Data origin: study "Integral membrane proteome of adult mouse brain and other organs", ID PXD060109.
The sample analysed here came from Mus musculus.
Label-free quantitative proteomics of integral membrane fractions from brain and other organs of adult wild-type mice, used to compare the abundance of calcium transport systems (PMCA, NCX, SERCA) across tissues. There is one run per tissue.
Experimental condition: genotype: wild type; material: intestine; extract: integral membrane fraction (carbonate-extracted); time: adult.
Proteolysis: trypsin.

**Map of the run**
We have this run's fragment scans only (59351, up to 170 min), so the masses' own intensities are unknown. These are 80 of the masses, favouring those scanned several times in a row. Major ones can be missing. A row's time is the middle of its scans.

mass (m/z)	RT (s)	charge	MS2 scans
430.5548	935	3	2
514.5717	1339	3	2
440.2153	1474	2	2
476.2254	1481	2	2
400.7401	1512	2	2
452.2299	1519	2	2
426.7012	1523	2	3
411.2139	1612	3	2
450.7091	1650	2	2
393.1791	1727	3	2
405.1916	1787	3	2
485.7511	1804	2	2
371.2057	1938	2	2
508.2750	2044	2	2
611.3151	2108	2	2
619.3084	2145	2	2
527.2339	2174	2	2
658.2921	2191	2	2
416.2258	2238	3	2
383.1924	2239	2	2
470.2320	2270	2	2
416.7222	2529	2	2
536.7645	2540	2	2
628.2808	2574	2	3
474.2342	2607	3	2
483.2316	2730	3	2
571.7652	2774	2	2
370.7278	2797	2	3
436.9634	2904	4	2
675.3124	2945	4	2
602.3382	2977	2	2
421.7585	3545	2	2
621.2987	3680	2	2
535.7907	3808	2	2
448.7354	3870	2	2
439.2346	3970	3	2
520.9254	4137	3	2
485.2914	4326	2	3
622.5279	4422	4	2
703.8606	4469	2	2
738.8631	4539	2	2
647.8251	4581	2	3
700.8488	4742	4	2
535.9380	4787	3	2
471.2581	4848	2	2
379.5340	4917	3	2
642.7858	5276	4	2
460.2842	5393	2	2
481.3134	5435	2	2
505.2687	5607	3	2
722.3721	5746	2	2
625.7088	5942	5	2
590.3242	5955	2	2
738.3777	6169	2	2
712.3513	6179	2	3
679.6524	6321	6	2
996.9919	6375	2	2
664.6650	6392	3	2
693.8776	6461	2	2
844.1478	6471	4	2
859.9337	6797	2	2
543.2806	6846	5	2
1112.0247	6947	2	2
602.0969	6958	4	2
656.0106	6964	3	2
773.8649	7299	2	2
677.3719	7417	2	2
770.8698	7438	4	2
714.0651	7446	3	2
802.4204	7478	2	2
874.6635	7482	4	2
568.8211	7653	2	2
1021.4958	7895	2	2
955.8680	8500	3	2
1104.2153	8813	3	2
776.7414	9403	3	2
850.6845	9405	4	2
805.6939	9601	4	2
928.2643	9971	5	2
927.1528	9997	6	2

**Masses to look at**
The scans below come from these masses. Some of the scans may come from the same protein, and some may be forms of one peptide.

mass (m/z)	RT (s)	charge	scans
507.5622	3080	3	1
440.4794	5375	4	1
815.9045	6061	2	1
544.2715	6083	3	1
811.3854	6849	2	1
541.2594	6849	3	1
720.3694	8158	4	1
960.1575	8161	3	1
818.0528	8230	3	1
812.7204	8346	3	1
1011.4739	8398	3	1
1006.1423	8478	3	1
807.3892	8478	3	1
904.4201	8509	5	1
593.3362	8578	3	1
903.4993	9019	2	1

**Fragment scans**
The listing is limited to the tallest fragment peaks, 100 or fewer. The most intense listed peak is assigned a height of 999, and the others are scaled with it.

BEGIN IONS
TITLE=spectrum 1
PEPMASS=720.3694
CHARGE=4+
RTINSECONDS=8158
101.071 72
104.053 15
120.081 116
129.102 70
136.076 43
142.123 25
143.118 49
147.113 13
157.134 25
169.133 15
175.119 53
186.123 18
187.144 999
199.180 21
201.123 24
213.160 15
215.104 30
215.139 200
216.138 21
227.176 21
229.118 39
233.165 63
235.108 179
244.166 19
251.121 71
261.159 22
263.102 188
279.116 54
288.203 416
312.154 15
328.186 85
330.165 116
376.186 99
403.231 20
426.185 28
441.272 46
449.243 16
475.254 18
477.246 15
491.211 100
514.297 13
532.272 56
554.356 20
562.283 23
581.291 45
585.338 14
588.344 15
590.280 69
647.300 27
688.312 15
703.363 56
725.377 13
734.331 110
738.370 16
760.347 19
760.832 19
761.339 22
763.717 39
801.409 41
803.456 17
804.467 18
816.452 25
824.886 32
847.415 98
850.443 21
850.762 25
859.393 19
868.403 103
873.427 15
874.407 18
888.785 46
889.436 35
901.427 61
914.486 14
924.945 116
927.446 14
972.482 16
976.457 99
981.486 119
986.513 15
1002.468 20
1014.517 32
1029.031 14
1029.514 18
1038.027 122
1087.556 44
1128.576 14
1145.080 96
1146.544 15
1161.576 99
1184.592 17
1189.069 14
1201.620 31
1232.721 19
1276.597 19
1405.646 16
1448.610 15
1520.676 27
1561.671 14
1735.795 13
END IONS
Peptide call: TLDFIDVLLLSKDEDGKELSDEDIR
How sure: near certain, 99%
From: Leukotriene-B4 omega-hydroxylase 3 (Cyp4f14, Q9EP75)
Identified fragments: y1 (175.12) | y2 (288.20) | y3 (403.23) | y4 (532.27) | y5 (647.30) | y6 (734.33) | y7 (847.42) | y8 (976.46) | y10 (1161.58) | y10(2+) (581.29) | y11 (1276.60) | y12 (1405.65) | y13 (1520.68) | y13(2+) (760.83) | y14(2+) (824.89) | y15 (1735.80) | y15(2+) (868.40) | y16(2+) (924.95) | y17(2+) (981.49) | y18(2+) (1038.03) | y19(2+) (1087.56) | y19(3+) (725.38) | y20(2+) (1145.08) | y20(3+) (763.72) | y21(2+) (1201.62) | y21(3+) (801.41) | y22(3+) (850.44) | y23(3+) (888.79) | b2 (215.14) | b3 (330.17) | y15-18(2+) (859.39) | y17-18(2+) (972.48) | y18-18(2+) (1029.03) | y18-17(2+) (1029.51) | b3-18 (312.15) | a2 (187.14) | GK internal (186.12) | LL-28 internal (199.18) | LS internal (201.12) | VL internal (213.16) | DV internal (215.10) | LL internal (227.18) | LD internal (229.12) | FI-28 internal (233.17) | DF-28 internal (235.11) | FI internal (261.16) | DF internal (263.10) | IDV internal (328.19) | LDF internal (376.19) | IDVL internal (441.27) | FIDV internal (475.25) | DFID internal (491.21) | immonium F (120.08) | y13(2+) isotope (761.34)

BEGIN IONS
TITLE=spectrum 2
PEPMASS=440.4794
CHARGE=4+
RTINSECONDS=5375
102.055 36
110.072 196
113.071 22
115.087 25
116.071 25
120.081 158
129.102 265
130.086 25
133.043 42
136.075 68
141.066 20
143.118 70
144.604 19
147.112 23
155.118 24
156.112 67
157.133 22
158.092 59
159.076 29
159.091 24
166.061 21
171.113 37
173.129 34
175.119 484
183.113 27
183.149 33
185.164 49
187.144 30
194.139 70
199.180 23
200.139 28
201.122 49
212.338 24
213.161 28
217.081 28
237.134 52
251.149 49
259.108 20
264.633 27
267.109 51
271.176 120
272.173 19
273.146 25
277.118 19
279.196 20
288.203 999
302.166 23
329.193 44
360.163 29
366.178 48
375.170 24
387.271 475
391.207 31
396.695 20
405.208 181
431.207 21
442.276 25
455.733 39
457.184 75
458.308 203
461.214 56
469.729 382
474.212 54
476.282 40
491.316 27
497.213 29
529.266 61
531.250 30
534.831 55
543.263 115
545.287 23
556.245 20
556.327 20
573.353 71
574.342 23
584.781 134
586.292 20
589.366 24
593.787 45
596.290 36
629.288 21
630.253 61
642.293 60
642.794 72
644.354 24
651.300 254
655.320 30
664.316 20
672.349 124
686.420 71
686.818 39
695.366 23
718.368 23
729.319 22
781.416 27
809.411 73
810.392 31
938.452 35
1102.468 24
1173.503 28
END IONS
Peptide call: KAC[Carbamidomethyl]NVVHEFTDAVIR
How sure: near certain, 99%
From: Leukotriene-B4 omega-hydroxylase 3 (Cyp4f14, Q9EP75)
Identified fragments: y1 (175.12) | y2 (288.20) | y2(2+) (144.60) | y3 (387.27) | y3(2+) (194.14) | y4 (458.31) | b2 (200.14) | b4 (474.21) | b6 (672.35) | b7 (809.41) | b7(2+) (405.21) | b8 (938.45) | b8(2+) (469.73) | b9(2+) (543.26) | b10(2+) (593.79) | b11(2+) (651.30) | b12(2+) (686.82) | y1-17 (158.09) | y2-17 (271.18) | b2-17 (183.11) | b4-17 (457.18) | b6-17 (655.32) | b7-17(2+) (396.70) | b8-17(2+) (461.21) | b10-18(2+) (584.78) | b11-18(2+) (642.29) | a6 (644.35) | a7 (781.42) | AV-28 internal (143.12) | AV internal (171.11) | VI-28 internal (185.16) | VI internal (213.16) | TD internal (217.08) | VH internal (237.13) | EF-18 internal (259.11) | HE internal (267.11) | EF internal (277.12) | VHE internal (366.18) | immonium E (102.06) | immonium H (110.07) | immonium F (120.08) | immonium C(cam) (133.04) | b11-18(2+) isotope (642.79)

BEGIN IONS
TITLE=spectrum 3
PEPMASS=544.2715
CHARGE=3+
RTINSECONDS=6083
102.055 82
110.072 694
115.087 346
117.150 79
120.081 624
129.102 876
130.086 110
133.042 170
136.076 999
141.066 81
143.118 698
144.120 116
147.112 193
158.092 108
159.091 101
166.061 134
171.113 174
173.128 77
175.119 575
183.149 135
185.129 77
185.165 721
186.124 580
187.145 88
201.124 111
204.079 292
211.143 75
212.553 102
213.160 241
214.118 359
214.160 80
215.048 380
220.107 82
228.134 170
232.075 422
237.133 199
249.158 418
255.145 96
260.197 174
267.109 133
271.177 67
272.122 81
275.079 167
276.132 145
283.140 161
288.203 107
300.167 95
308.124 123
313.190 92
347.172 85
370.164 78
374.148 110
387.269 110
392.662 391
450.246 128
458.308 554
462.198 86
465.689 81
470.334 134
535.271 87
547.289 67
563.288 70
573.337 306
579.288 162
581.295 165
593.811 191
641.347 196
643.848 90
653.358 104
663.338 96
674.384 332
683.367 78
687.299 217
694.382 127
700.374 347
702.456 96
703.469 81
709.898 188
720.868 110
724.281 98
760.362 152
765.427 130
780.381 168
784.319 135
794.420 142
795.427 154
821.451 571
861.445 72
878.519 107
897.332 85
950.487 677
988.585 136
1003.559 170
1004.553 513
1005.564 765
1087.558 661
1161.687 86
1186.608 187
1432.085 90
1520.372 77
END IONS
Compared with scan 2, the neutral mass is about 128.10 Da lighter. The peaks in common include that scan's y1, y2, y3 and y4.
Peptide call: AC[Carbamidomethyl]NVVHEFTDAVIR
How sure: near certain, 99%
From: Leukotriene-B4 omega-hydroxylase 3 (Cyp4f14, Q9EP75)
Identified fragments: y1 (175.12) | y2 (288.20) | y3 (387.27) | y4 (458.31) | y5 (573.34) | y6 (674.38) | y7 (821.45) | y8 (950.49) | y9 (1087.56) | y10 (1186.61) | y10(2+) (593.81) | y12(2+) (700.37) | y13(2+) (780.38) | b2 (232.08) | y1-17 (158.09) | y2-17 (271.18) | y9-18(2+) (535.27) | a2 (204.08) | NVV internal (313.19) | C[Carbamidomethyl]NV internal (374.15) | NVVH internal (450.25) | immonium E (102.06) | immonium H (110.07) | immonium F (120.08) | immonium C(cam) (133.04)

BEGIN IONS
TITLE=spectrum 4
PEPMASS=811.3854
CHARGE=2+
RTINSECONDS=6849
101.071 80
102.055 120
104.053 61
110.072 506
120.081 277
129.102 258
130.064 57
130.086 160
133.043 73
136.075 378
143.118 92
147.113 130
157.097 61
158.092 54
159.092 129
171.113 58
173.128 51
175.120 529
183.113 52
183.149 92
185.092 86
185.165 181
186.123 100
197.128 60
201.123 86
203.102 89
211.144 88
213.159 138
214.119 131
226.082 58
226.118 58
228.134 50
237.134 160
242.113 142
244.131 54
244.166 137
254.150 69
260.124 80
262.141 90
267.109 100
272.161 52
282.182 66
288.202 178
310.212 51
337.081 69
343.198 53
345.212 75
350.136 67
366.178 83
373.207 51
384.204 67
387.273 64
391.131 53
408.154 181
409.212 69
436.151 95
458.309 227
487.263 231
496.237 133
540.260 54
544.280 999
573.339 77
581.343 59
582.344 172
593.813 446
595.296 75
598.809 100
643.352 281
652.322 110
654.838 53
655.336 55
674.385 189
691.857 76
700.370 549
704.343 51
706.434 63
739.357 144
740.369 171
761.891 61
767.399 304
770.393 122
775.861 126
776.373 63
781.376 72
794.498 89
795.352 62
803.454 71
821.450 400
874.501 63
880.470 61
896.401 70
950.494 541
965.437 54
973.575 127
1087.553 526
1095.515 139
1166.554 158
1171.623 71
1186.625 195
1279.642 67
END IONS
Against scan 3, this peptide measures about 9.04 Da lighter. Shared peaks include that scan's y5, y6, y7, y8, y9, y10, y10(2+) and y12(2+). Shifted by that mass, divided by the ion's charge: scan 3's y13(2+) to 775.86.
Peptide call: AC[Trioxidation]NVVHEFTDAVIR
How sure: very likely, 90%
From: Leukotriene-B4 omega-hydroxylase 3 (Cyp4f14, Q9EP75)
Identified fragments: y1 (175.12) | y2 (288.20) | y3 (387.27) | y4 (458.31) | y5 (573.34) | y6 (674.39) | y7 (821.45) | y8 (950.49) | y9 (1087.55) | y9(2+) (544.28) | y10 (1186.63) | y10(2+) (593.81) | y11(2+) (643.35) | y12(2+) (700.37) | y13(2+) (775.86) | b3 (337.08) | b4 (436.15) | y1-17 (158.09) | y7-18 (803.45) | y12-17(2+) (691.86) | a4 (408.15) | AV-28 internal (143.12) | AV internal (171.11) | VI-28 internal (185.17) | NV-28 internal (186.12) | VI internal (213.16) | NV internal (214.12) | VH internal (237.13) | HE internal (267.11) | VHE internal (366.18) | immonium E (102.06) | immonium H (110.07) | immonium F (120.08)

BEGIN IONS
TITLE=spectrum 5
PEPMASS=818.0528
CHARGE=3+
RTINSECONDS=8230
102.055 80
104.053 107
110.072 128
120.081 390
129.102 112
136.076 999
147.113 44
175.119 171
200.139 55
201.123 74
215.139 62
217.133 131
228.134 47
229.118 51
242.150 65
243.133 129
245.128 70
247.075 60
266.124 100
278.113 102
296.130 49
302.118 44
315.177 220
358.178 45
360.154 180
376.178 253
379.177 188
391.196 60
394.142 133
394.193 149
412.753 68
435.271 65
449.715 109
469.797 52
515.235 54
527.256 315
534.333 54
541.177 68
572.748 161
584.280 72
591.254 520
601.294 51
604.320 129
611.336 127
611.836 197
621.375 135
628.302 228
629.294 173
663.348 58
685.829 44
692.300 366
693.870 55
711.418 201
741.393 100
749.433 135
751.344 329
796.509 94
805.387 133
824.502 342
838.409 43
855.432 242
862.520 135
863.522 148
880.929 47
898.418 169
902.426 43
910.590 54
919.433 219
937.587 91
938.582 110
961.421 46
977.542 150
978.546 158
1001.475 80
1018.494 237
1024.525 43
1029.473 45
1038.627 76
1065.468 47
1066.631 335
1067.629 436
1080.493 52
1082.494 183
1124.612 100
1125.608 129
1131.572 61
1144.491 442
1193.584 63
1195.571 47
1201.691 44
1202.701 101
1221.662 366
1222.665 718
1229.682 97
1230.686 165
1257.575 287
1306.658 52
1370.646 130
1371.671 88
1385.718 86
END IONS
Peptide call: HQQPLM[Oxidation]FMDLLYNLTPDGM[Oxidation]R
How sure: near certain, 99%
From: Leukotriene-B4 omega-hydroxylase 3 (Cyp4f14, Q9EP75)
Identified fragments: y1 (175.12) | y3 (379.18) | y5 (591.25) | y5(2+) (296.13) | y6 (692.30) | y7 (805.39) | y8 (919.43) | y9 (1082.49) | y10 (1195.57) | b2 (266.12) | b5 (604.32) | b6 (751.34) | b6(2+) (376.18) | b7 (898.42) | b7(2+) (449.72) | b8 (1029.47) | b8(2+) (515.24) | b9 (1144.49) | b9(2+) (572.75) | b10 (1257.58) | b10(2+) (629.29) | b11 (1370.65) | b11(2+) (685.83) | b14(2+) (880.93) | y3-64 (315.18) | y5-64 (527.26) | y6-64 (628.30) | y7-64 (741.39) | y7-18(2+) (394.19) | y8-64 (855.43) | y9-64 (1018.49) | y9-17 (1065.47) | y10-64 (1131.57) | b9-64 (1080.49) | b11-64 (1306.66) | a8 (1001.48) | NL-28 internal (200.14) | DL-28 internal (201.12) | LT internal (215.14) | NL internal (228.13) | DL internal (229.12) | MD internal (247.08) | YN internal (278.11) | PLM[Oxidation] internal (358.18) | LYN internal (391.20) | FMD internal (394.14) | M[Oxidation]FMD internal (541.18) | immonium M (104.05) | immonium H (110.07) | immonium F (120.08) | immonium Y (136.08)

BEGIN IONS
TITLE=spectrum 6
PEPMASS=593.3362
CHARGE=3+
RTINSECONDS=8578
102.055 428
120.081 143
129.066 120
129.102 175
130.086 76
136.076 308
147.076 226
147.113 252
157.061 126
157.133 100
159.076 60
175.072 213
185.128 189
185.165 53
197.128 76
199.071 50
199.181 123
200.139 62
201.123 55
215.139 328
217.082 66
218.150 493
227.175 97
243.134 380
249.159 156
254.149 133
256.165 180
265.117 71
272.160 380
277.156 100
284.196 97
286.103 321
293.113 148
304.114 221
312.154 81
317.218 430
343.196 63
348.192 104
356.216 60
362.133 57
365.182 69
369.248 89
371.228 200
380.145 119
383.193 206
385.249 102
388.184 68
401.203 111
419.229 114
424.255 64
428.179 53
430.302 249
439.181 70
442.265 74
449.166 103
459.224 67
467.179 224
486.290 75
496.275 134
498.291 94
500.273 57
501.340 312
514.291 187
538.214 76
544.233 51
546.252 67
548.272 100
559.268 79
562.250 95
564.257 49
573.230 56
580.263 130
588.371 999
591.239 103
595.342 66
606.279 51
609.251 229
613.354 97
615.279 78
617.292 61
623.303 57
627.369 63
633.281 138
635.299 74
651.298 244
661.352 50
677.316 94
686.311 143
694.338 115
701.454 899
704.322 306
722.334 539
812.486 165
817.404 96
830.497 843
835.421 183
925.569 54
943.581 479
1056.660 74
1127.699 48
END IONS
Peptide call: SSEYIAAILELSALVAK
How sure: near certain, 99%
From: Leukotriene-B4 omega-hydroxylase 3 (Cyp4f14, Q9EP75)
Identified fragments: y1 (147.11) | y2 (218.15) | y3 (317.22) | y4 (430.30) | y5 (501.34) | y6 (588.37) | y7 (701.45) | y8 (830.50) | y9 (943.58) | y10 (1056.66) | y11 (1127.70) | b2 (175.07) | b3 (304.11) | b4 (467.18) | b5 (580.26) | b6 (651.30) | b7 (722.33) | b8 (835.42) | y1-18 (129.10) | y1-17 (130.09) | y2-18 (200.14) | y2-17 (201.12) | y8-18 (812.49) | y9-18 (925.57) | b2-18 (157.06) | b3-18 (286.10) | b4-18 (449.17) | b5-18 (562.25) | b6-18 (633.28) | b7-18 (704.32) | b8-18 (817.40) | a2 (147.08) | a4 (439.18) | a6 (623.30) | a7 (694.34) | IA-28 internal (157.13) | SA internal (159.08) | IA internal (185.13) | SE-18 internal (199.07) | IL-28 internal (199.18) | LE-28 internal (215.14) | SE internal (217.08) | IL internal (227.18) | LE internal (243.13) | YI-28 internal (249.16) | LSA-18 internal (254.15) | IAA internal (256.17) | EY-28 internal (265.12) | LSA internal (272.16) | YI internal (277.16) | ALV internal (284.20) | EY internal (293.11) | YIA internal (348.19) | ILE internal (356.22) | SEY-18 internal (362.13) | IAAI internal (369.25) | SALV internal (371.23) | SEY internal (380.15) | ELSA internal (401.20) | YIAA internal (419.23) | immonium E (102.06) | immonium Y (136.08)

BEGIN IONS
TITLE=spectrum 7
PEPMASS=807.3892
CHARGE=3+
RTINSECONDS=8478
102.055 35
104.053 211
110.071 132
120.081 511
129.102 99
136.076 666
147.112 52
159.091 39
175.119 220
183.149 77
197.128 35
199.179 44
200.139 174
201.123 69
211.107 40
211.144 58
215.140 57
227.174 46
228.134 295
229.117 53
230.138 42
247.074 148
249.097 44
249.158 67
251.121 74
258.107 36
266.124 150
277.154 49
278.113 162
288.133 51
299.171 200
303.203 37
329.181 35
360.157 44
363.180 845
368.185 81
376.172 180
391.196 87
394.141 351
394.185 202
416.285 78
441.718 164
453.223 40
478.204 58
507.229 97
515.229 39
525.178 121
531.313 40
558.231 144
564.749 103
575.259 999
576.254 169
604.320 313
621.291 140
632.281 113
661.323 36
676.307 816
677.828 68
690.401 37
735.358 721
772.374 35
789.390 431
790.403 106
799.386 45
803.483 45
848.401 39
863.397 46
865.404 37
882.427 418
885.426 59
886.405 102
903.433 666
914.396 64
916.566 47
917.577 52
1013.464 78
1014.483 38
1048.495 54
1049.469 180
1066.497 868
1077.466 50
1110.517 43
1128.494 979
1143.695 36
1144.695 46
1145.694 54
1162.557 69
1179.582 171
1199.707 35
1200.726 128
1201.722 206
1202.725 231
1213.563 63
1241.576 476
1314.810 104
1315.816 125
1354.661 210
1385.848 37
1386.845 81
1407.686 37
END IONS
Compared with scan 5, this peptide measures about 31.99 Da lighter. Recurring here: scan 5's b2, b5 and y1.
Peptide call: HQQPLMFMDLLYNLTPDGMR
How sure: near certain, 99%
From: Leukotriene-B4 omega-hydroxylase 3 (Cyp4f14, Q9EP75)
Identified fragments: y1 (175.12) | y3 (363.18) | y4 (478.20) | y5 (575.26) | y5(2+) (288.13) | y6 (676.31) | y7 (789.39) | y8 (903.43) | y9 (1066.50) | y10 (1179.58) | y12 (1407.69) | b2 (266.12) | b3 (394.19) | b5 (604.32) | b6 (735.36) | b6(2+) (368.19) | b7 (882.43) | b7(2+) (441.72) | b8 (1013.46) | b9 (1128.49) | b9(2+) (564.75) | b10 (1241.58) | b10(2+) (621.29) | b11 (1354.66) | b11(2+) (677.83) | y5-17 (558.23) | y8-18 (885.43) | y8-17 (886.41) | y9-18 (1048.50) | y9-17 (1049.47) | y10-17 (1162.56) | b2-17 (249.10) | b3-18 (376.17) | b7-17 (865.40) | PL-28 internal (183.15) | LT-18 internal (197.13) | LL-28 internal (199.18) | NL-28 internal (200.14) | DL-28 internal (201.12) | PL internal (211.14) | LT internal (215.14) | LL internal (227.17) | NL internal (228.13) | DL internal (229.12) | MD internal (247.07) | LY-28 internal (249.16) | LY internal (277.15) | YN internal (278.11) | NLT internal (329.18) | MDL internal (360.16) | LYN internal (391.20) | FMD internal (394.14) | FMDL internal (507.23) | MFMD internal (525.18) | immonium M (104.05) | immonium H (110.07) | immonium F (120.08) | immonium Y (136.08)

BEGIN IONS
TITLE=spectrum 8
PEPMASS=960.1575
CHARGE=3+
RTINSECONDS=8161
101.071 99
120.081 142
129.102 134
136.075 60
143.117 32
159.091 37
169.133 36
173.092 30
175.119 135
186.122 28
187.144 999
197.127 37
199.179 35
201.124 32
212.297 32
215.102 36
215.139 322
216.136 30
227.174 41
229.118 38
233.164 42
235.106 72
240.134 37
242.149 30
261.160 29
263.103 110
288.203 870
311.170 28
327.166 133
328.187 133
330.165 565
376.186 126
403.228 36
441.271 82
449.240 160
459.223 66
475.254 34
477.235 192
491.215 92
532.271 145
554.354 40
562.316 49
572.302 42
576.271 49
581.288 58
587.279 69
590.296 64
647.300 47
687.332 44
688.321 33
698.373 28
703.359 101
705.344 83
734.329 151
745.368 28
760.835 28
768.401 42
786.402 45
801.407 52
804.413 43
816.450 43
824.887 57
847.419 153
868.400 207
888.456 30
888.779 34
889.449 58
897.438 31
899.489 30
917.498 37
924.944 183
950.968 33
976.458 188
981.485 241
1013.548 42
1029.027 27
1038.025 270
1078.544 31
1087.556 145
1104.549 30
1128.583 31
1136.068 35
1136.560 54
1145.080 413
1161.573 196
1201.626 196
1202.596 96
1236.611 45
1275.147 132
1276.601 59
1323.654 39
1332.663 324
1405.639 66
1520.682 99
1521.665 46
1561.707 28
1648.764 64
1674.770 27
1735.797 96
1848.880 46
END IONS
The same neutral mass as scan 1, at another charge and at about the same time. Shared peaks include scan 1's y15(2+), y16(2+), y17(2+), y18(2+), y19(2+), y20(2+), y21(2+) and y23(3+).
Peptide call: TLDFIDVLLLSKDEDGKELSDEDIR
How sure: near certain, 99%
From: Leukotriene-B4 omega-hydroxylase 3 (Cyp4f14, Q9EP75)
Identified fragments: y1 (175.12) | y2 (288.20) | y3 (403.23) | y4 (532.27) | y5 (647.30) | y6 (734.33) | y7 (847.42) | y8 (976.46) | y9 (1104.55) | y10 (1161.57) | y10(2+) (581.29) | y11 (1276.60) | y12 (1405.64) | y13 (1520.68) | y13(2+) (760.84) | y14 (1648.76) | y14(2+) (824.89) | y15 (1735.80) | y15(2+) (868.40) | y16 (1848.88) | y16(2+) (924.94) | y17(2+) (981.49) | y18(2+) (1038.03) | y19(2+) (1087.56) | y20(2+) (1145.08) | y21(2+) (1201.63) | y22(2+) (1275.15) | y23(2+) (1332.66) | y23(3+) (888.78) | b2 (215.14) | b3 (330.17) | b4 (477.24) | b6 (705.34) | b7 (804.41) | b8 (917.50) | y18-18(2+) (1029.03) | y20-18(2+) (1136.07) | y20-17(2+) (1136.56) | y23-18(2+) (1323.65) | b2-18 (197.13) | b4-18 (459.22) | b5-18 (572.30) | b6-18 (687.33) | b7-18 (786.40) | b8-18 (899.49) | a2 (187.14) | a4 (449.24) | GK internal (186.12) | LL-28 internal (199.18) | LS internal (201.12) | DV internal (215.10) | SK internal (216.14) | LL internal (227.17) | LD internal (229.12) | FI-28 internal (233.16) | DF-28 internal (235.11) | FI internal (261.16) | DF internal (263.10) | IDV internal (328.19) | LDF internal (376.19) | IDVL internal (441.27) | FIDV internal (475.25) | DFID internal (491.22) | immonium F (120.08)

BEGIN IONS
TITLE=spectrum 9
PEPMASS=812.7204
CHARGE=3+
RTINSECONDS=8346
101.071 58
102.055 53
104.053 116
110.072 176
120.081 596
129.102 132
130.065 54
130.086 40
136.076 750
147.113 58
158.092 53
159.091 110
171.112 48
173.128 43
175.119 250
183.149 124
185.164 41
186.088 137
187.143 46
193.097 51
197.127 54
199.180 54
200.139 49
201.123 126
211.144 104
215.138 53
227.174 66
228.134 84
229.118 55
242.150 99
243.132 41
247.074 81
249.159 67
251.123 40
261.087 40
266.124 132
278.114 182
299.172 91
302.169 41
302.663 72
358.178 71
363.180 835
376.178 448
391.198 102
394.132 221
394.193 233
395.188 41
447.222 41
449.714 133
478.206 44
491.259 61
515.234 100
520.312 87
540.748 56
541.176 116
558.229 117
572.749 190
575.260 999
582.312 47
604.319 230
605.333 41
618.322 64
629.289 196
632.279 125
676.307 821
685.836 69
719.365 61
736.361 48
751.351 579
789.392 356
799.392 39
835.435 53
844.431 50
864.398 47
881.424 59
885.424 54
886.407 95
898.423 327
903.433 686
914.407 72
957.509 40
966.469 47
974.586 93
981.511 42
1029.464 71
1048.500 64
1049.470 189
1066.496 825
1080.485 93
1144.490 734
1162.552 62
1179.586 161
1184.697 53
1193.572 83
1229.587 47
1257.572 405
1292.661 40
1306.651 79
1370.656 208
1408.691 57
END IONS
Relative to scan 5, the neutral mass is about 16.00 Da lighter. Shared peaks include scan 5's b8(2+), b9, b9(2+), b10, b10(2+), b11, b11(2+) and y1. Moved by the same mass: that scan's y3 to 363.18, y5 to 575.26, y6 to 676.31, y7 to 789.39, y8 to 903.43.
Peptide call: HQQPLM[Oxidation]FMDLLYNLTPDGMR
How sure: near certain, 99%
From: Leukotriene-B4 omega-hydroxylase 3 (Cyp4f14, Q9EP75)
Identified fragments: y1 (175.12) | y3 (363.18) | y4 (478.21) | y5 (575.26) | y6 (676.31) | y7 (789.39) | y8 (903.43) | y9 (1066.50) | y10 (1179.59) | y11 (1292.66) | b2 (266.12) | b5 (604.32) | b5(2+) (302.66) | b6 (751.35) | b6(2+) (376.18) | b7 (898.42) | b7(2+) (449.71) | b8 (1029.46) | b8(2+) (515.23) | b9 (1144.49) | b9(2+) (572.75) | b10 (1257.57) | b10(2+) (629.29) | b11 (1370.66) | b11(2+) (685.84) | y1-17 (158.09) | y5-17 (558.23) | y8-18 (885.42) | y8-17 (886.41) | y9-17 (1049.47) | y10-17 (1162.55) | b9-64 (1080.49) | b10-64 (1193.57) | b11-64 (1306.65) | PL-28 internal (183.15) | LT-28 internal (187.14) | LT-18 internal (197.13) | LL-28 internal (199.18) | NL-28 internal (200.14) | DL-28 internal (201.12) | PL internal (211.14) | LT internal (215.14) | LL internal (227.17) | NL internal (228.13) | DL internal (229.12) | MD internal (247.07) | YN internal (278.11) | PLM[Oxidation] internal (358.18) | LYN internal (391.20) | M[Oxidation]FMD internal (541.18) | immonium Q (101.07) | immonium M (104.05) | immonium H (110.07) | immonium F (120.08) | immonium Y (136.08)

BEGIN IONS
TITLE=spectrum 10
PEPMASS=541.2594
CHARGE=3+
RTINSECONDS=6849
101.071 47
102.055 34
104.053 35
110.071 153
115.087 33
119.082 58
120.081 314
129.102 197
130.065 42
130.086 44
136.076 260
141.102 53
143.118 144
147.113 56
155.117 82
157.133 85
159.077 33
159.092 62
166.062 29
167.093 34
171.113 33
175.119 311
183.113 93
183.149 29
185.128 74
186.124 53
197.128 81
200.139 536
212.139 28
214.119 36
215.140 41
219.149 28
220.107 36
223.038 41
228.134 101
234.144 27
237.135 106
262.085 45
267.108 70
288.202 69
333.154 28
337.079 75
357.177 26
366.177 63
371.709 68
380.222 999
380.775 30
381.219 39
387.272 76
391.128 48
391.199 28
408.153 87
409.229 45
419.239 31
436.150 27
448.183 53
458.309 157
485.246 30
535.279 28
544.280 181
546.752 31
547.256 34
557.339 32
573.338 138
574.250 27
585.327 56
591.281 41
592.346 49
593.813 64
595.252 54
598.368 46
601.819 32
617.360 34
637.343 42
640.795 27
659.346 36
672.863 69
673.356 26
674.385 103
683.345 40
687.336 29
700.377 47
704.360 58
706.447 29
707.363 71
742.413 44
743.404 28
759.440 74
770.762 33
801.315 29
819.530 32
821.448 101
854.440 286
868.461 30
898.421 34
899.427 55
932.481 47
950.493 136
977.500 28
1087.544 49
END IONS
Same neutral mass as scan 4, in a different charge state and at about the same time. The peaks in common include that scan's y5, y6, y7, y8, y9, y9(2+), y10(2+) and y12(2+).
Peptide call: AC[Trioxidation]NVVHEFTDAVIR
How sure: very likely, 90%
From: Leukotriene-B4 omega-hydroxylase 3 (Cyp4f14, Q9EP75)
Identified fragments: y1 (175.12) | y2 (288.20) | y3 (387.27) | y4 (458.31) | y5 (573.34) | y6 (674.39) | y7 (821.45) | y8 (950.49) | y9 (1087.54) | y9(2+) (544.28) | y10(2+) (593.81) | y12(2+) (700.38) | b2 (223.04) | b3 (337.08) | b4 (436.15) | b7 (801.32) | y8-18 (932.48) | y9-18(2+) (535.28) | a4 (408.15) | VHE internal (366.18) | immonium E (102.06) | immonium H (110.07) | immonium F (120.08)

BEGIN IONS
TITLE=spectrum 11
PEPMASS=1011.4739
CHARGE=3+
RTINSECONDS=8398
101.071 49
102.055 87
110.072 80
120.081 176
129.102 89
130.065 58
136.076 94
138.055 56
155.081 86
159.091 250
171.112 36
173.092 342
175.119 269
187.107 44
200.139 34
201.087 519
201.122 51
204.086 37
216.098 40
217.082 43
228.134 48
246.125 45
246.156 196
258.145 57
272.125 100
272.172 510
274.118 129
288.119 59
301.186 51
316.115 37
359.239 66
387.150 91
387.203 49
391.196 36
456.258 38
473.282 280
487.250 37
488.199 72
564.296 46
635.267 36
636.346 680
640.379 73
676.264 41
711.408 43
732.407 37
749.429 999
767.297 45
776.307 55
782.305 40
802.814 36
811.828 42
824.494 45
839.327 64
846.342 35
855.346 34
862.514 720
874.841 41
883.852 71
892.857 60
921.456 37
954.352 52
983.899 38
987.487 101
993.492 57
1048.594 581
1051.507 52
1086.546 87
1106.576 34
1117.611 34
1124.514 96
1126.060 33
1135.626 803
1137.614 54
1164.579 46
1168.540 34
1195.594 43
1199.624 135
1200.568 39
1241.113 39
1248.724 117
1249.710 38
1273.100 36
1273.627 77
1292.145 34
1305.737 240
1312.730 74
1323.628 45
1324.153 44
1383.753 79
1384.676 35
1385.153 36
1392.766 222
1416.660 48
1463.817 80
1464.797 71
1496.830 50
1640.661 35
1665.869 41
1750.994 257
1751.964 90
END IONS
Peptide call: AEADTFM[Oxidation]FEGHDTTASGLSWILYNLAR
How sure: near certain, 99%
From: Leukotriene-B4 omega-hydroxylase 3 (Cyp4f14, Q9EP75)
Identified fragments: y1 (175.12) | y2 (246.16) | y3 (359.24) | y4 (473.28) | y5 (636.35) | y6 (749.43) | y7 (862.51) | y8 (1048.59) | y9 (1135.63) | y10 (1248.72) | y11 (1305.74) | y12 (1392.77) | y13 (1463.82) | y13(2+) (732.41) | y20(2+) (1126.06) | y22(2+) (1273.10) | y23(2+) (1323.63) | y25(2+) (1416.66) | b2 (201.09) | b3 (272.13) | b4 (387.15) | b5 (488.20) | b6 (635.27) | b7 (782.31) | b15 (1640.66) | b17(2+) (892.86) | y4-17 (456.26) | y9-18 (1117.61) | y22-64(2+) (1241.11) | y25-64(2+) (1384.68) | b14-18(2+) (776.31) | b15-18(2+) (811.83) | b16-18(2+) (855.35) | b17-18(2+) (883.85) | b19-18(2+) (983.90) | a2 (173.09) | GL internal (171.11) | NL-28 internal (200.14) | LS internal (201.12) | ASG internal (216.10) | DT internal (217.08) | NL internal (228.13) | SW-28 internal (246.13) | SGL internal (258.15) | SW internal (274.12) | ADT internal (288.12) | EAD internal (316.12) | LSW internal (387.20) | LYN internal (391.20) | immonium E (102.06) | immonium H (110.07) | immonium F (120.08) | immonium Y (136.08) | immonium W (159.09)

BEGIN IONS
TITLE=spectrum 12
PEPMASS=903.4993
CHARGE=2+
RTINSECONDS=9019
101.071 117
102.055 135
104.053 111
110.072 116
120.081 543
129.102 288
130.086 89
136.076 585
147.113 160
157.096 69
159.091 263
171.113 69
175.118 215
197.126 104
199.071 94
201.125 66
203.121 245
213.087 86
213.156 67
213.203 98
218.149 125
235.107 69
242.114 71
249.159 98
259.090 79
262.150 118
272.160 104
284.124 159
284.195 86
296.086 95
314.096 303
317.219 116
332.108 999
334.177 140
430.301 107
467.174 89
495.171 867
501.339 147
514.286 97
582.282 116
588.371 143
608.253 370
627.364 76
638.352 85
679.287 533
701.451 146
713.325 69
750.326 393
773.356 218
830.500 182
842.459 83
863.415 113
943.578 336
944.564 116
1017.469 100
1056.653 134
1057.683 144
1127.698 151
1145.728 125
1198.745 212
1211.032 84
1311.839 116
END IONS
Against scan 6, the neutral mass is about 28.00 Da heavier. Recurring here: that scan's y4, y5, y6, y7, y8, y9, y10 and y11. Shifted by that mass: that scan's b3 to 332.11, b4 to 495.17, b5 to 608.25, b6 to 679.29, b7 to 750.33.
Peptide call: [Formyl]-SSEYIAAILELSALVAK
How sure: very likely, 90%
From: Leukotriene-B4 omega-hydroxylase 3 (Cyp4f14, Q9EP75)
Identified fragments: y1 (147.11) | y2 (218.15) | y3 (317.22) | y4 (430.30) | y5 (501.34) | y6 (588.37) | y7 (701.45) | y8 (830.50) | y9 (943.58) | y10 (1056.65) | y11 (1127.70) | y12 (1198.75) | y13 (1311.84) | b3 (332.11) | b4 (495.17) | b5 (608.25) | b6 (679.29) | b7 (750.33) | b8 (863.42) | y1-18 (129.10) | y1-17 (130.09) | y2-17 (201.13) | b3-18 (314.10) | a4 (467.17) | VA internal (171.11) | LSA internal (272.16) | ALV internal (284.20) | immonium E (102.06) | immonium Y (136.08)

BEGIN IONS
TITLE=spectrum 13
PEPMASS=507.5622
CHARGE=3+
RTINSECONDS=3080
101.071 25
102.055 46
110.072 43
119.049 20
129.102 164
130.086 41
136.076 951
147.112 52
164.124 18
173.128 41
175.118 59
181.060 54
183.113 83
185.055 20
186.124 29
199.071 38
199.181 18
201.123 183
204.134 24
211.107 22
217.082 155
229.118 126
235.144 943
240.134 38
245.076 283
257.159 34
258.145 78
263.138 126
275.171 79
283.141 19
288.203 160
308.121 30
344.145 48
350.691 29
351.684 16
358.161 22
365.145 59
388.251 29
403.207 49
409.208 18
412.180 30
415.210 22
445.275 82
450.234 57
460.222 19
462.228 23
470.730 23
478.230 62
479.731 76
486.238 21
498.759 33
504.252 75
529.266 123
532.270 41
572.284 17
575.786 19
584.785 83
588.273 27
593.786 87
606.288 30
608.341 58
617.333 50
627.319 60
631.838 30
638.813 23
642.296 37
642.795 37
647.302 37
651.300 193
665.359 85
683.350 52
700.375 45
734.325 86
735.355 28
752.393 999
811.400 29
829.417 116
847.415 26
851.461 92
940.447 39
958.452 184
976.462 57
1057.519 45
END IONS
Against scan 1, the neutral mass is about 1357.78 Da lighter. Shared peaks include scan 1's y1, y2, y4, y5, y6, y7 and y8.
Peptide call: DEDGKELSDEDIR
How sure: near certain, 99%
From: Leukotriene-B4 omega-hydroxylase 3 (Cyp4f14, Q9EP75)
Identified fragments: y1 (175.12) | y2 (288.20) | y4 (532.27) | y5 (647.30) | y6 (734.33) | y7 (847.42) | y8 (976.46) | y11(2+) (638.81) | b2 (245.08) | y7-18 (829.42) | y7-18(2+) (415.21) | y8-18 (958.45) | y8-18(2+) (479.73) | y10-18(2+) (572.28) | a2 (217.08) | immonium E (102.06)
Likely co-fragmented peptide: YVSGYGLQK, 2+, precursor 507.77. Ions: y1 (147.11) | b2 (263.14) | y2 (275.17) | y4 (445.28) | y5 (608.34) | y6 (665.36) | y7 (752.39) | y8 (851.46)

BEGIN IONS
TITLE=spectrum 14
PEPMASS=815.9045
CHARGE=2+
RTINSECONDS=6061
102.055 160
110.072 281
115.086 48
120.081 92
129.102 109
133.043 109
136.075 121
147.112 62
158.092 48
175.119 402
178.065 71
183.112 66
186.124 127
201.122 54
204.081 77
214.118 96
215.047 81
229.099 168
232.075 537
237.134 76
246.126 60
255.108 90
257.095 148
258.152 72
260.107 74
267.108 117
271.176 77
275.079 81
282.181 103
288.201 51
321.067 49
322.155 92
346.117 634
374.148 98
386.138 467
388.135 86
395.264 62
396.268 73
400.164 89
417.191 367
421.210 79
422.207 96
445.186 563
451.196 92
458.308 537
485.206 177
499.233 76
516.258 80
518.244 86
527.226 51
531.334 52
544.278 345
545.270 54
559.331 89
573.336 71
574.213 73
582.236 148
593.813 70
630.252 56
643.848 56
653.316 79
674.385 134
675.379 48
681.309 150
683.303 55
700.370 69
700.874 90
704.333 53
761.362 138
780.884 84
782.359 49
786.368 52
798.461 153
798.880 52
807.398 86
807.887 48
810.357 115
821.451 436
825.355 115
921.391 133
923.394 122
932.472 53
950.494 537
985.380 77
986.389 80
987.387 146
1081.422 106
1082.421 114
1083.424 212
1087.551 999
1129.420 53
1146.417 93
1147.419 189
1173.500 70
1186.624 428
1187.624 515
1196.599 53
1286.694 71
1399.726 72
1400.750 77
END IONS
The same neutral mass as scan 3, in a different charge state and at about the same time. Recurring here: that scan's y5, y6, y7, y8, y9, y10, y10(2+) and y12(2+).
Peptide call: AC[Carbamidomethyl]NVVHEFTDAVIR
How sure: near certain, 99%
From: Leukotriene-B4 omega-hydroxylase 3 (Cyp4f14, Q9EP75)
Identified fragments: y1 (175.12) | y2 (288.20) | y4 (458.31) | y5 (573.34) | y6 (674.39) | y7 (821.45) | y8 (950.49) | y9 (1087.55) | y9(2+) (544.28) | y10 (1186.62) | y10(2+) (593.81) | y12 (1399.73) | y12(2+) (700.37) | b2 (232.08) | b3 (346.12) | b4 (445.19) | b6 (681.31) | b7 (810.36) | b10 (1173.50) | y1-17 (158.09) | y2-17 (271.18) | b5-17 (527.23) | a2 (204.08) | a4 (417.19) | a6 (653.32) | a7 (782.36) | parent-17(2+) (807.40) | NV-28 internal (186.12) | NV internal (214.12) | VH internal (237.13) | HE internal (267.11) | C[Carbamidomethyl]N internal (275.08) | C[Carbamidomethyl]NV internal (374.15) | immonium E (102.06) | immonium H (110.07) | immonium F (120.08) | immonium C(cam) (133.04) | y12(2+) isotope (700.87) | y10 isotope (1187.62)

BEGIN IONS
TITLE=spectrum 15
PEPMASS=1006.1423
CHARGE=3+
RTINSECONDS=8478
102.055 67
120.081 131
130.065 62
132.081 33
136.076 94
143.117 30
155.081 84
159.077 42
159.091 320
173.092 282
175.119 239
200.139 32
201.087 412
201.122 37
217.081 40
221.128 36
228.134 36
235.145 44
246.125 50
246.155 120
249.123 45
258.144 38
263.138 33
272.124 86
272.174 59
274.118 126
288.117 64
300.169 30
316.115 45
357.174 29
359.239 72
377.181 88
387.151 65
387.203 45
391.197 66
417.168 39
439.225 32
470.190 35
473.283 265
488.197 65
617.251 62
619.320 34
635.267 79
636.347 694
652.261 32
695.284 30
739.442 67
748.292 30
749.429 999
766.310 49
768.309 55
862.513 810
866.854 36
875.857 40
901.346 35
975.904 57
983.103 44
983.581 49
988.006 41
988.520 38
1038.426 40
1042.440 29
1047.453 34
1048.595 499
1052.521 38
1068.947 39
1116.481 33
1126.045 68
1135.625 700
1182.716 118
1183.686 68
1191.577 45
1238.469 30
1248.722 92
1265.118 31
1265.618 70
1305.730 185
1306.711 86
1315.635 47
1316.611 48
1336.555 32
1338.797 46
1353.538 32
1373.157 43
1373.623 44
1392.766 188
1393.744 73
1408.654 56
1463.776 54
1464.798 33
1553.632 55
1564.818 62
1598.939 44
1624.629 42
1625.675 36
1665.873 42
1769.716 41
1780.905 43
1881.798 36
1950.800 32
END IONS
Relative to scan 11, this peptide measures about 15.99 Da lighter. Recurring here: scan 11's y6, y7, y8, y9, y10, y11, y12 and y20(2+). Moved by the same mass, divided by the ion's charge: that scan's b7 to 766.31, y22(2+) to 1265.12, y23(2+) to 1315.64, y25(2+) to 1408.65.
Peptide call: AEADTFMFEGHDTTASGLSWILYNLAR
How sure: near certain, 99%
From: Leukotriene-B4 omega-hydroxylase 3 (Cyp4f14, Q9EP75)
Identified fragments: y1 (175.12) | y2 (246.16) | y3 (359.24) | y4 (473.28) | y5 (636.35) | y6 (749.43) | y7 (862.51) | y8 (1048.60) | y9 (1135.63) | y10 (1248.72) | y11 (1305.73) | y12 (1392.77) | y13 (1463.78) | y15 (1665.87) | y16 (1780.91) | y18(2+) (988.01) | y19(2+) (1052.52) | y20(2+) (1126.05) | y21(2+) (1191.58) | y22(2+) (1265.12) | y23(2+) (1315.64) | y24(2+) (1373.16) | y25(2+) (1408.65) | b2 (201.09) | b3 (272.12) | b4 (387.15) | b5 (488.20) | b6 (635.27) | b7 (766.31) | b14 (1553.63) | b15 (1624.63) | b18 (1881.80) | y5-17 (619.32) | b5-18 (470.19) | b6-18 (617.25) | b7-18 (748.29) | b14-18(2+) (768.31) | b17-18(2+) (875.86) | b19-18 (1950.80) | b19-18(2+) (975.90) | b20-18(2+) (1068.95) | a2 (173.09) | AS internal (159.08) | NL-28 internal (200.14) | LS internal (201.12) | DT internal (217.08) | TF-28 internal (221.13) | NL internal (228.13) | SW-28 internal (246.13) | TF internal (249.12) | SGL internal (258.14) | WI-28 internal (272.17) | SW internal (274.12) | ADT internal (288.12) | WI internal (300.17) | EAD internal (316.12) | LSW internal (387.20) | LYN internal (391.20) | immonium E (102.06) | immonium F (120.08) | immonium Y (136.08) | immonium W (159.09) | y22(2+) isotope (1265.62)

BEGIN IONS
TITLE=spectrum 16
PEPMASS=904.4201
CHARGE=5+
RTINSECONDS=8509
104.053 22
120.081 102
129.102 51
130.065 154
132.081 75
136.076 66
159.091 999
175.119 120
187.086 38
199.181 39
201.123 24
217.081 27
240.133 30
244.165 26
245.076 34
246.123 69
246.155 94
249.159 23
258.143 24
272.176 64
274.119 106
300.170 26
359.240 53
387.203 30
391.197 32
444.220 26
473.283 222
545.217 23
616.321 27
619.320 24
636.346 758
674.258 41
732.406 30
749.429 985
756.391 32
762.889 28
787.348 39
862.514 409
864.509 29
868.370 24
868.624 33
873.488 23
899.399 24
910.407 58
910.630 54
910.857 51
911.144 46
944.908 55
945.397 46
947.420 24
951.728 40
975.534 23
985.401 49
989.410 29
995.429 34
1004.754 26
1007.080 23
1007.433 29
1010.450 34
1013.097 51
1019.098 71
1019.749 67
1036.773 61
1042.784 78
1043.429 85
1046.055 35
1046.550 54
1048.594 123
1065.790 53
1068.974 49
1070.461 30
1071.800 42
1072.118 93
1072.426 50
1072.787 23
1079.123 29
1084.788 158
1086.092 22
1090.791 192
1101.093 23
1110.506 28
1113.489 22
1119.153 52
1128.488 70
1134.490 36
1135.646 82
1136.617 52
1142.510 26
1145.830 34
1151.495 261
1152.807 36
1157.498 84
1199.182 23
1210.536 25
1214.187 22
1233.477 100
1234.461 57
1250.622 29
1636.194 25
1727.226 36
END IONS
Against scan 15, the neutral mass is about 1501.66 Da heavier. Shared peaks include scan 15's y1, y2, y3, y4, y5, y6, y7 and y8.
Peptide call: DEDGKELSDEDIRAEADTFMFEGHDTTASGLSWILYNLAR
How sure: near certain, 99%
From: Leukotriene-B4 omega-hydroxylase 3 (Cyp4f14, Q9EP75)
Identified fragments: y1 (175.12) | y2 (246.16) | y3 (359.24) | y4 (473.28) | y5 (636.35) | y6 (749.43) | y7 (862.51) | y8 (1048.59) | y13(2+) (732.41) | b2 (245.08) | b5 (545.22) | b6 (674.26) | b7 (787.35) | b9 (989.41) | b11 (1233.48) | b17(2+) (944.91) | b18(2+) (995.43) | b19(2+) (1068.97) | b20(2+) (1134.49) | b25(3+) (951.73) | b26(3+) (985.40) | b27(3+) (1019.10) | b28(3+) (1042.78) | b29(3+) (1071.80) | b30(3+) (1090.79) | b31(3+) (1128.49) | b32(3+) (1157.50) | y5-17 (619.32) | b32-17(2+) (1727.23) | a2 (217.08) | LS internal (201.12) | KE-18 internal (240.13) | SW-28 internal (246.12) | KE internal (258.14) | WI-28 internal (272.18) | SW internal (274.12) | WI internal (300.17) | LSW internal (387.20) | LYN internal (391.20) | immonium M (104.05) | immonium F (120.08) | immonium Y (136.08) | immonium W (159.09)

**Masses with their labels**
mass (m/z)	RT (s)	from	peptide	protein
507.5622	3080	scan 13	DEDGKELSDEDIR	Cyp4f14
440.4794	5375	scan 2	KAC[Carbamidomethyl]NVVHEFTDAVIR	Cyp4f14
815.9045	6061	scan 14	AC[Carbamidomethyl]NVVHEFTDAVIR	Cyp4f14
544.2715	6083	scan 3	AC[Carbamidomethyl]NVVHEFTDAVIR	Cyp4f14
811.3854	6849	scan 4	AC[Trioxidation]NVVHEFTDAVIR	Cyp4f14
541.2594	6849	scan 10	AC[Trioxidation]NVVHEFTDAVIR	Cyp4f14
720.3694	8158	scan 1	TLDFIDVLLLSKDEDGKELSDEDIR	Cyp4f14
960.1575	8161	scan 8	TLDFIDVLLLSKDEDGKELSDEDIR	Cyp4f14
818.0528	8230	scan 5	HQQPLM[Oxidation]FMDLLYNLTPDGM[Oxidation]R	Cyp4f14
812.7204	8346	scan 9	HQQPLM[Oxidation]FMDLLYNLTPDGMR	Cyp4f14
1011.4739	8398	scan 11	AEADTFM[Oxidation]FEGHDTTASGLSWILYNLAR	Cyp4f14
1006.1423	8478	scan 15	AEADTFMFEGHDTTASGLSWILYNLAR	Cyp4f14
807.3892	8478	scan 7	HQQPLMFMDLLYNLTPDGMR	Cyp4f14
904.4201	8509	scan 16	DEDGKELSDEDIRAEADTFMFEGHDTTASGLSWILYNLAR	Cyp4f14
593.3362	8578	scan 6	SSEYIAAILELSALVAK	Cyp4f14
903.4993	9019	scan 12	[Formyl]-SSEYIAAILELSALVAK	Cyp4f14

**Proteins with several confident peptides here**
- Scans 1, 2, 3, 4, 5, 6, 7, 8, 9, 10, 11, 12, 13, 14, 15 and 16: 8 peptides of Leukotriene-B4 omega-hydroxylase 3 (Cyp4f14, Q9EP75). These scans cover residues 218-234, 236-255, 258-272 and 295-346 of its 524 residues.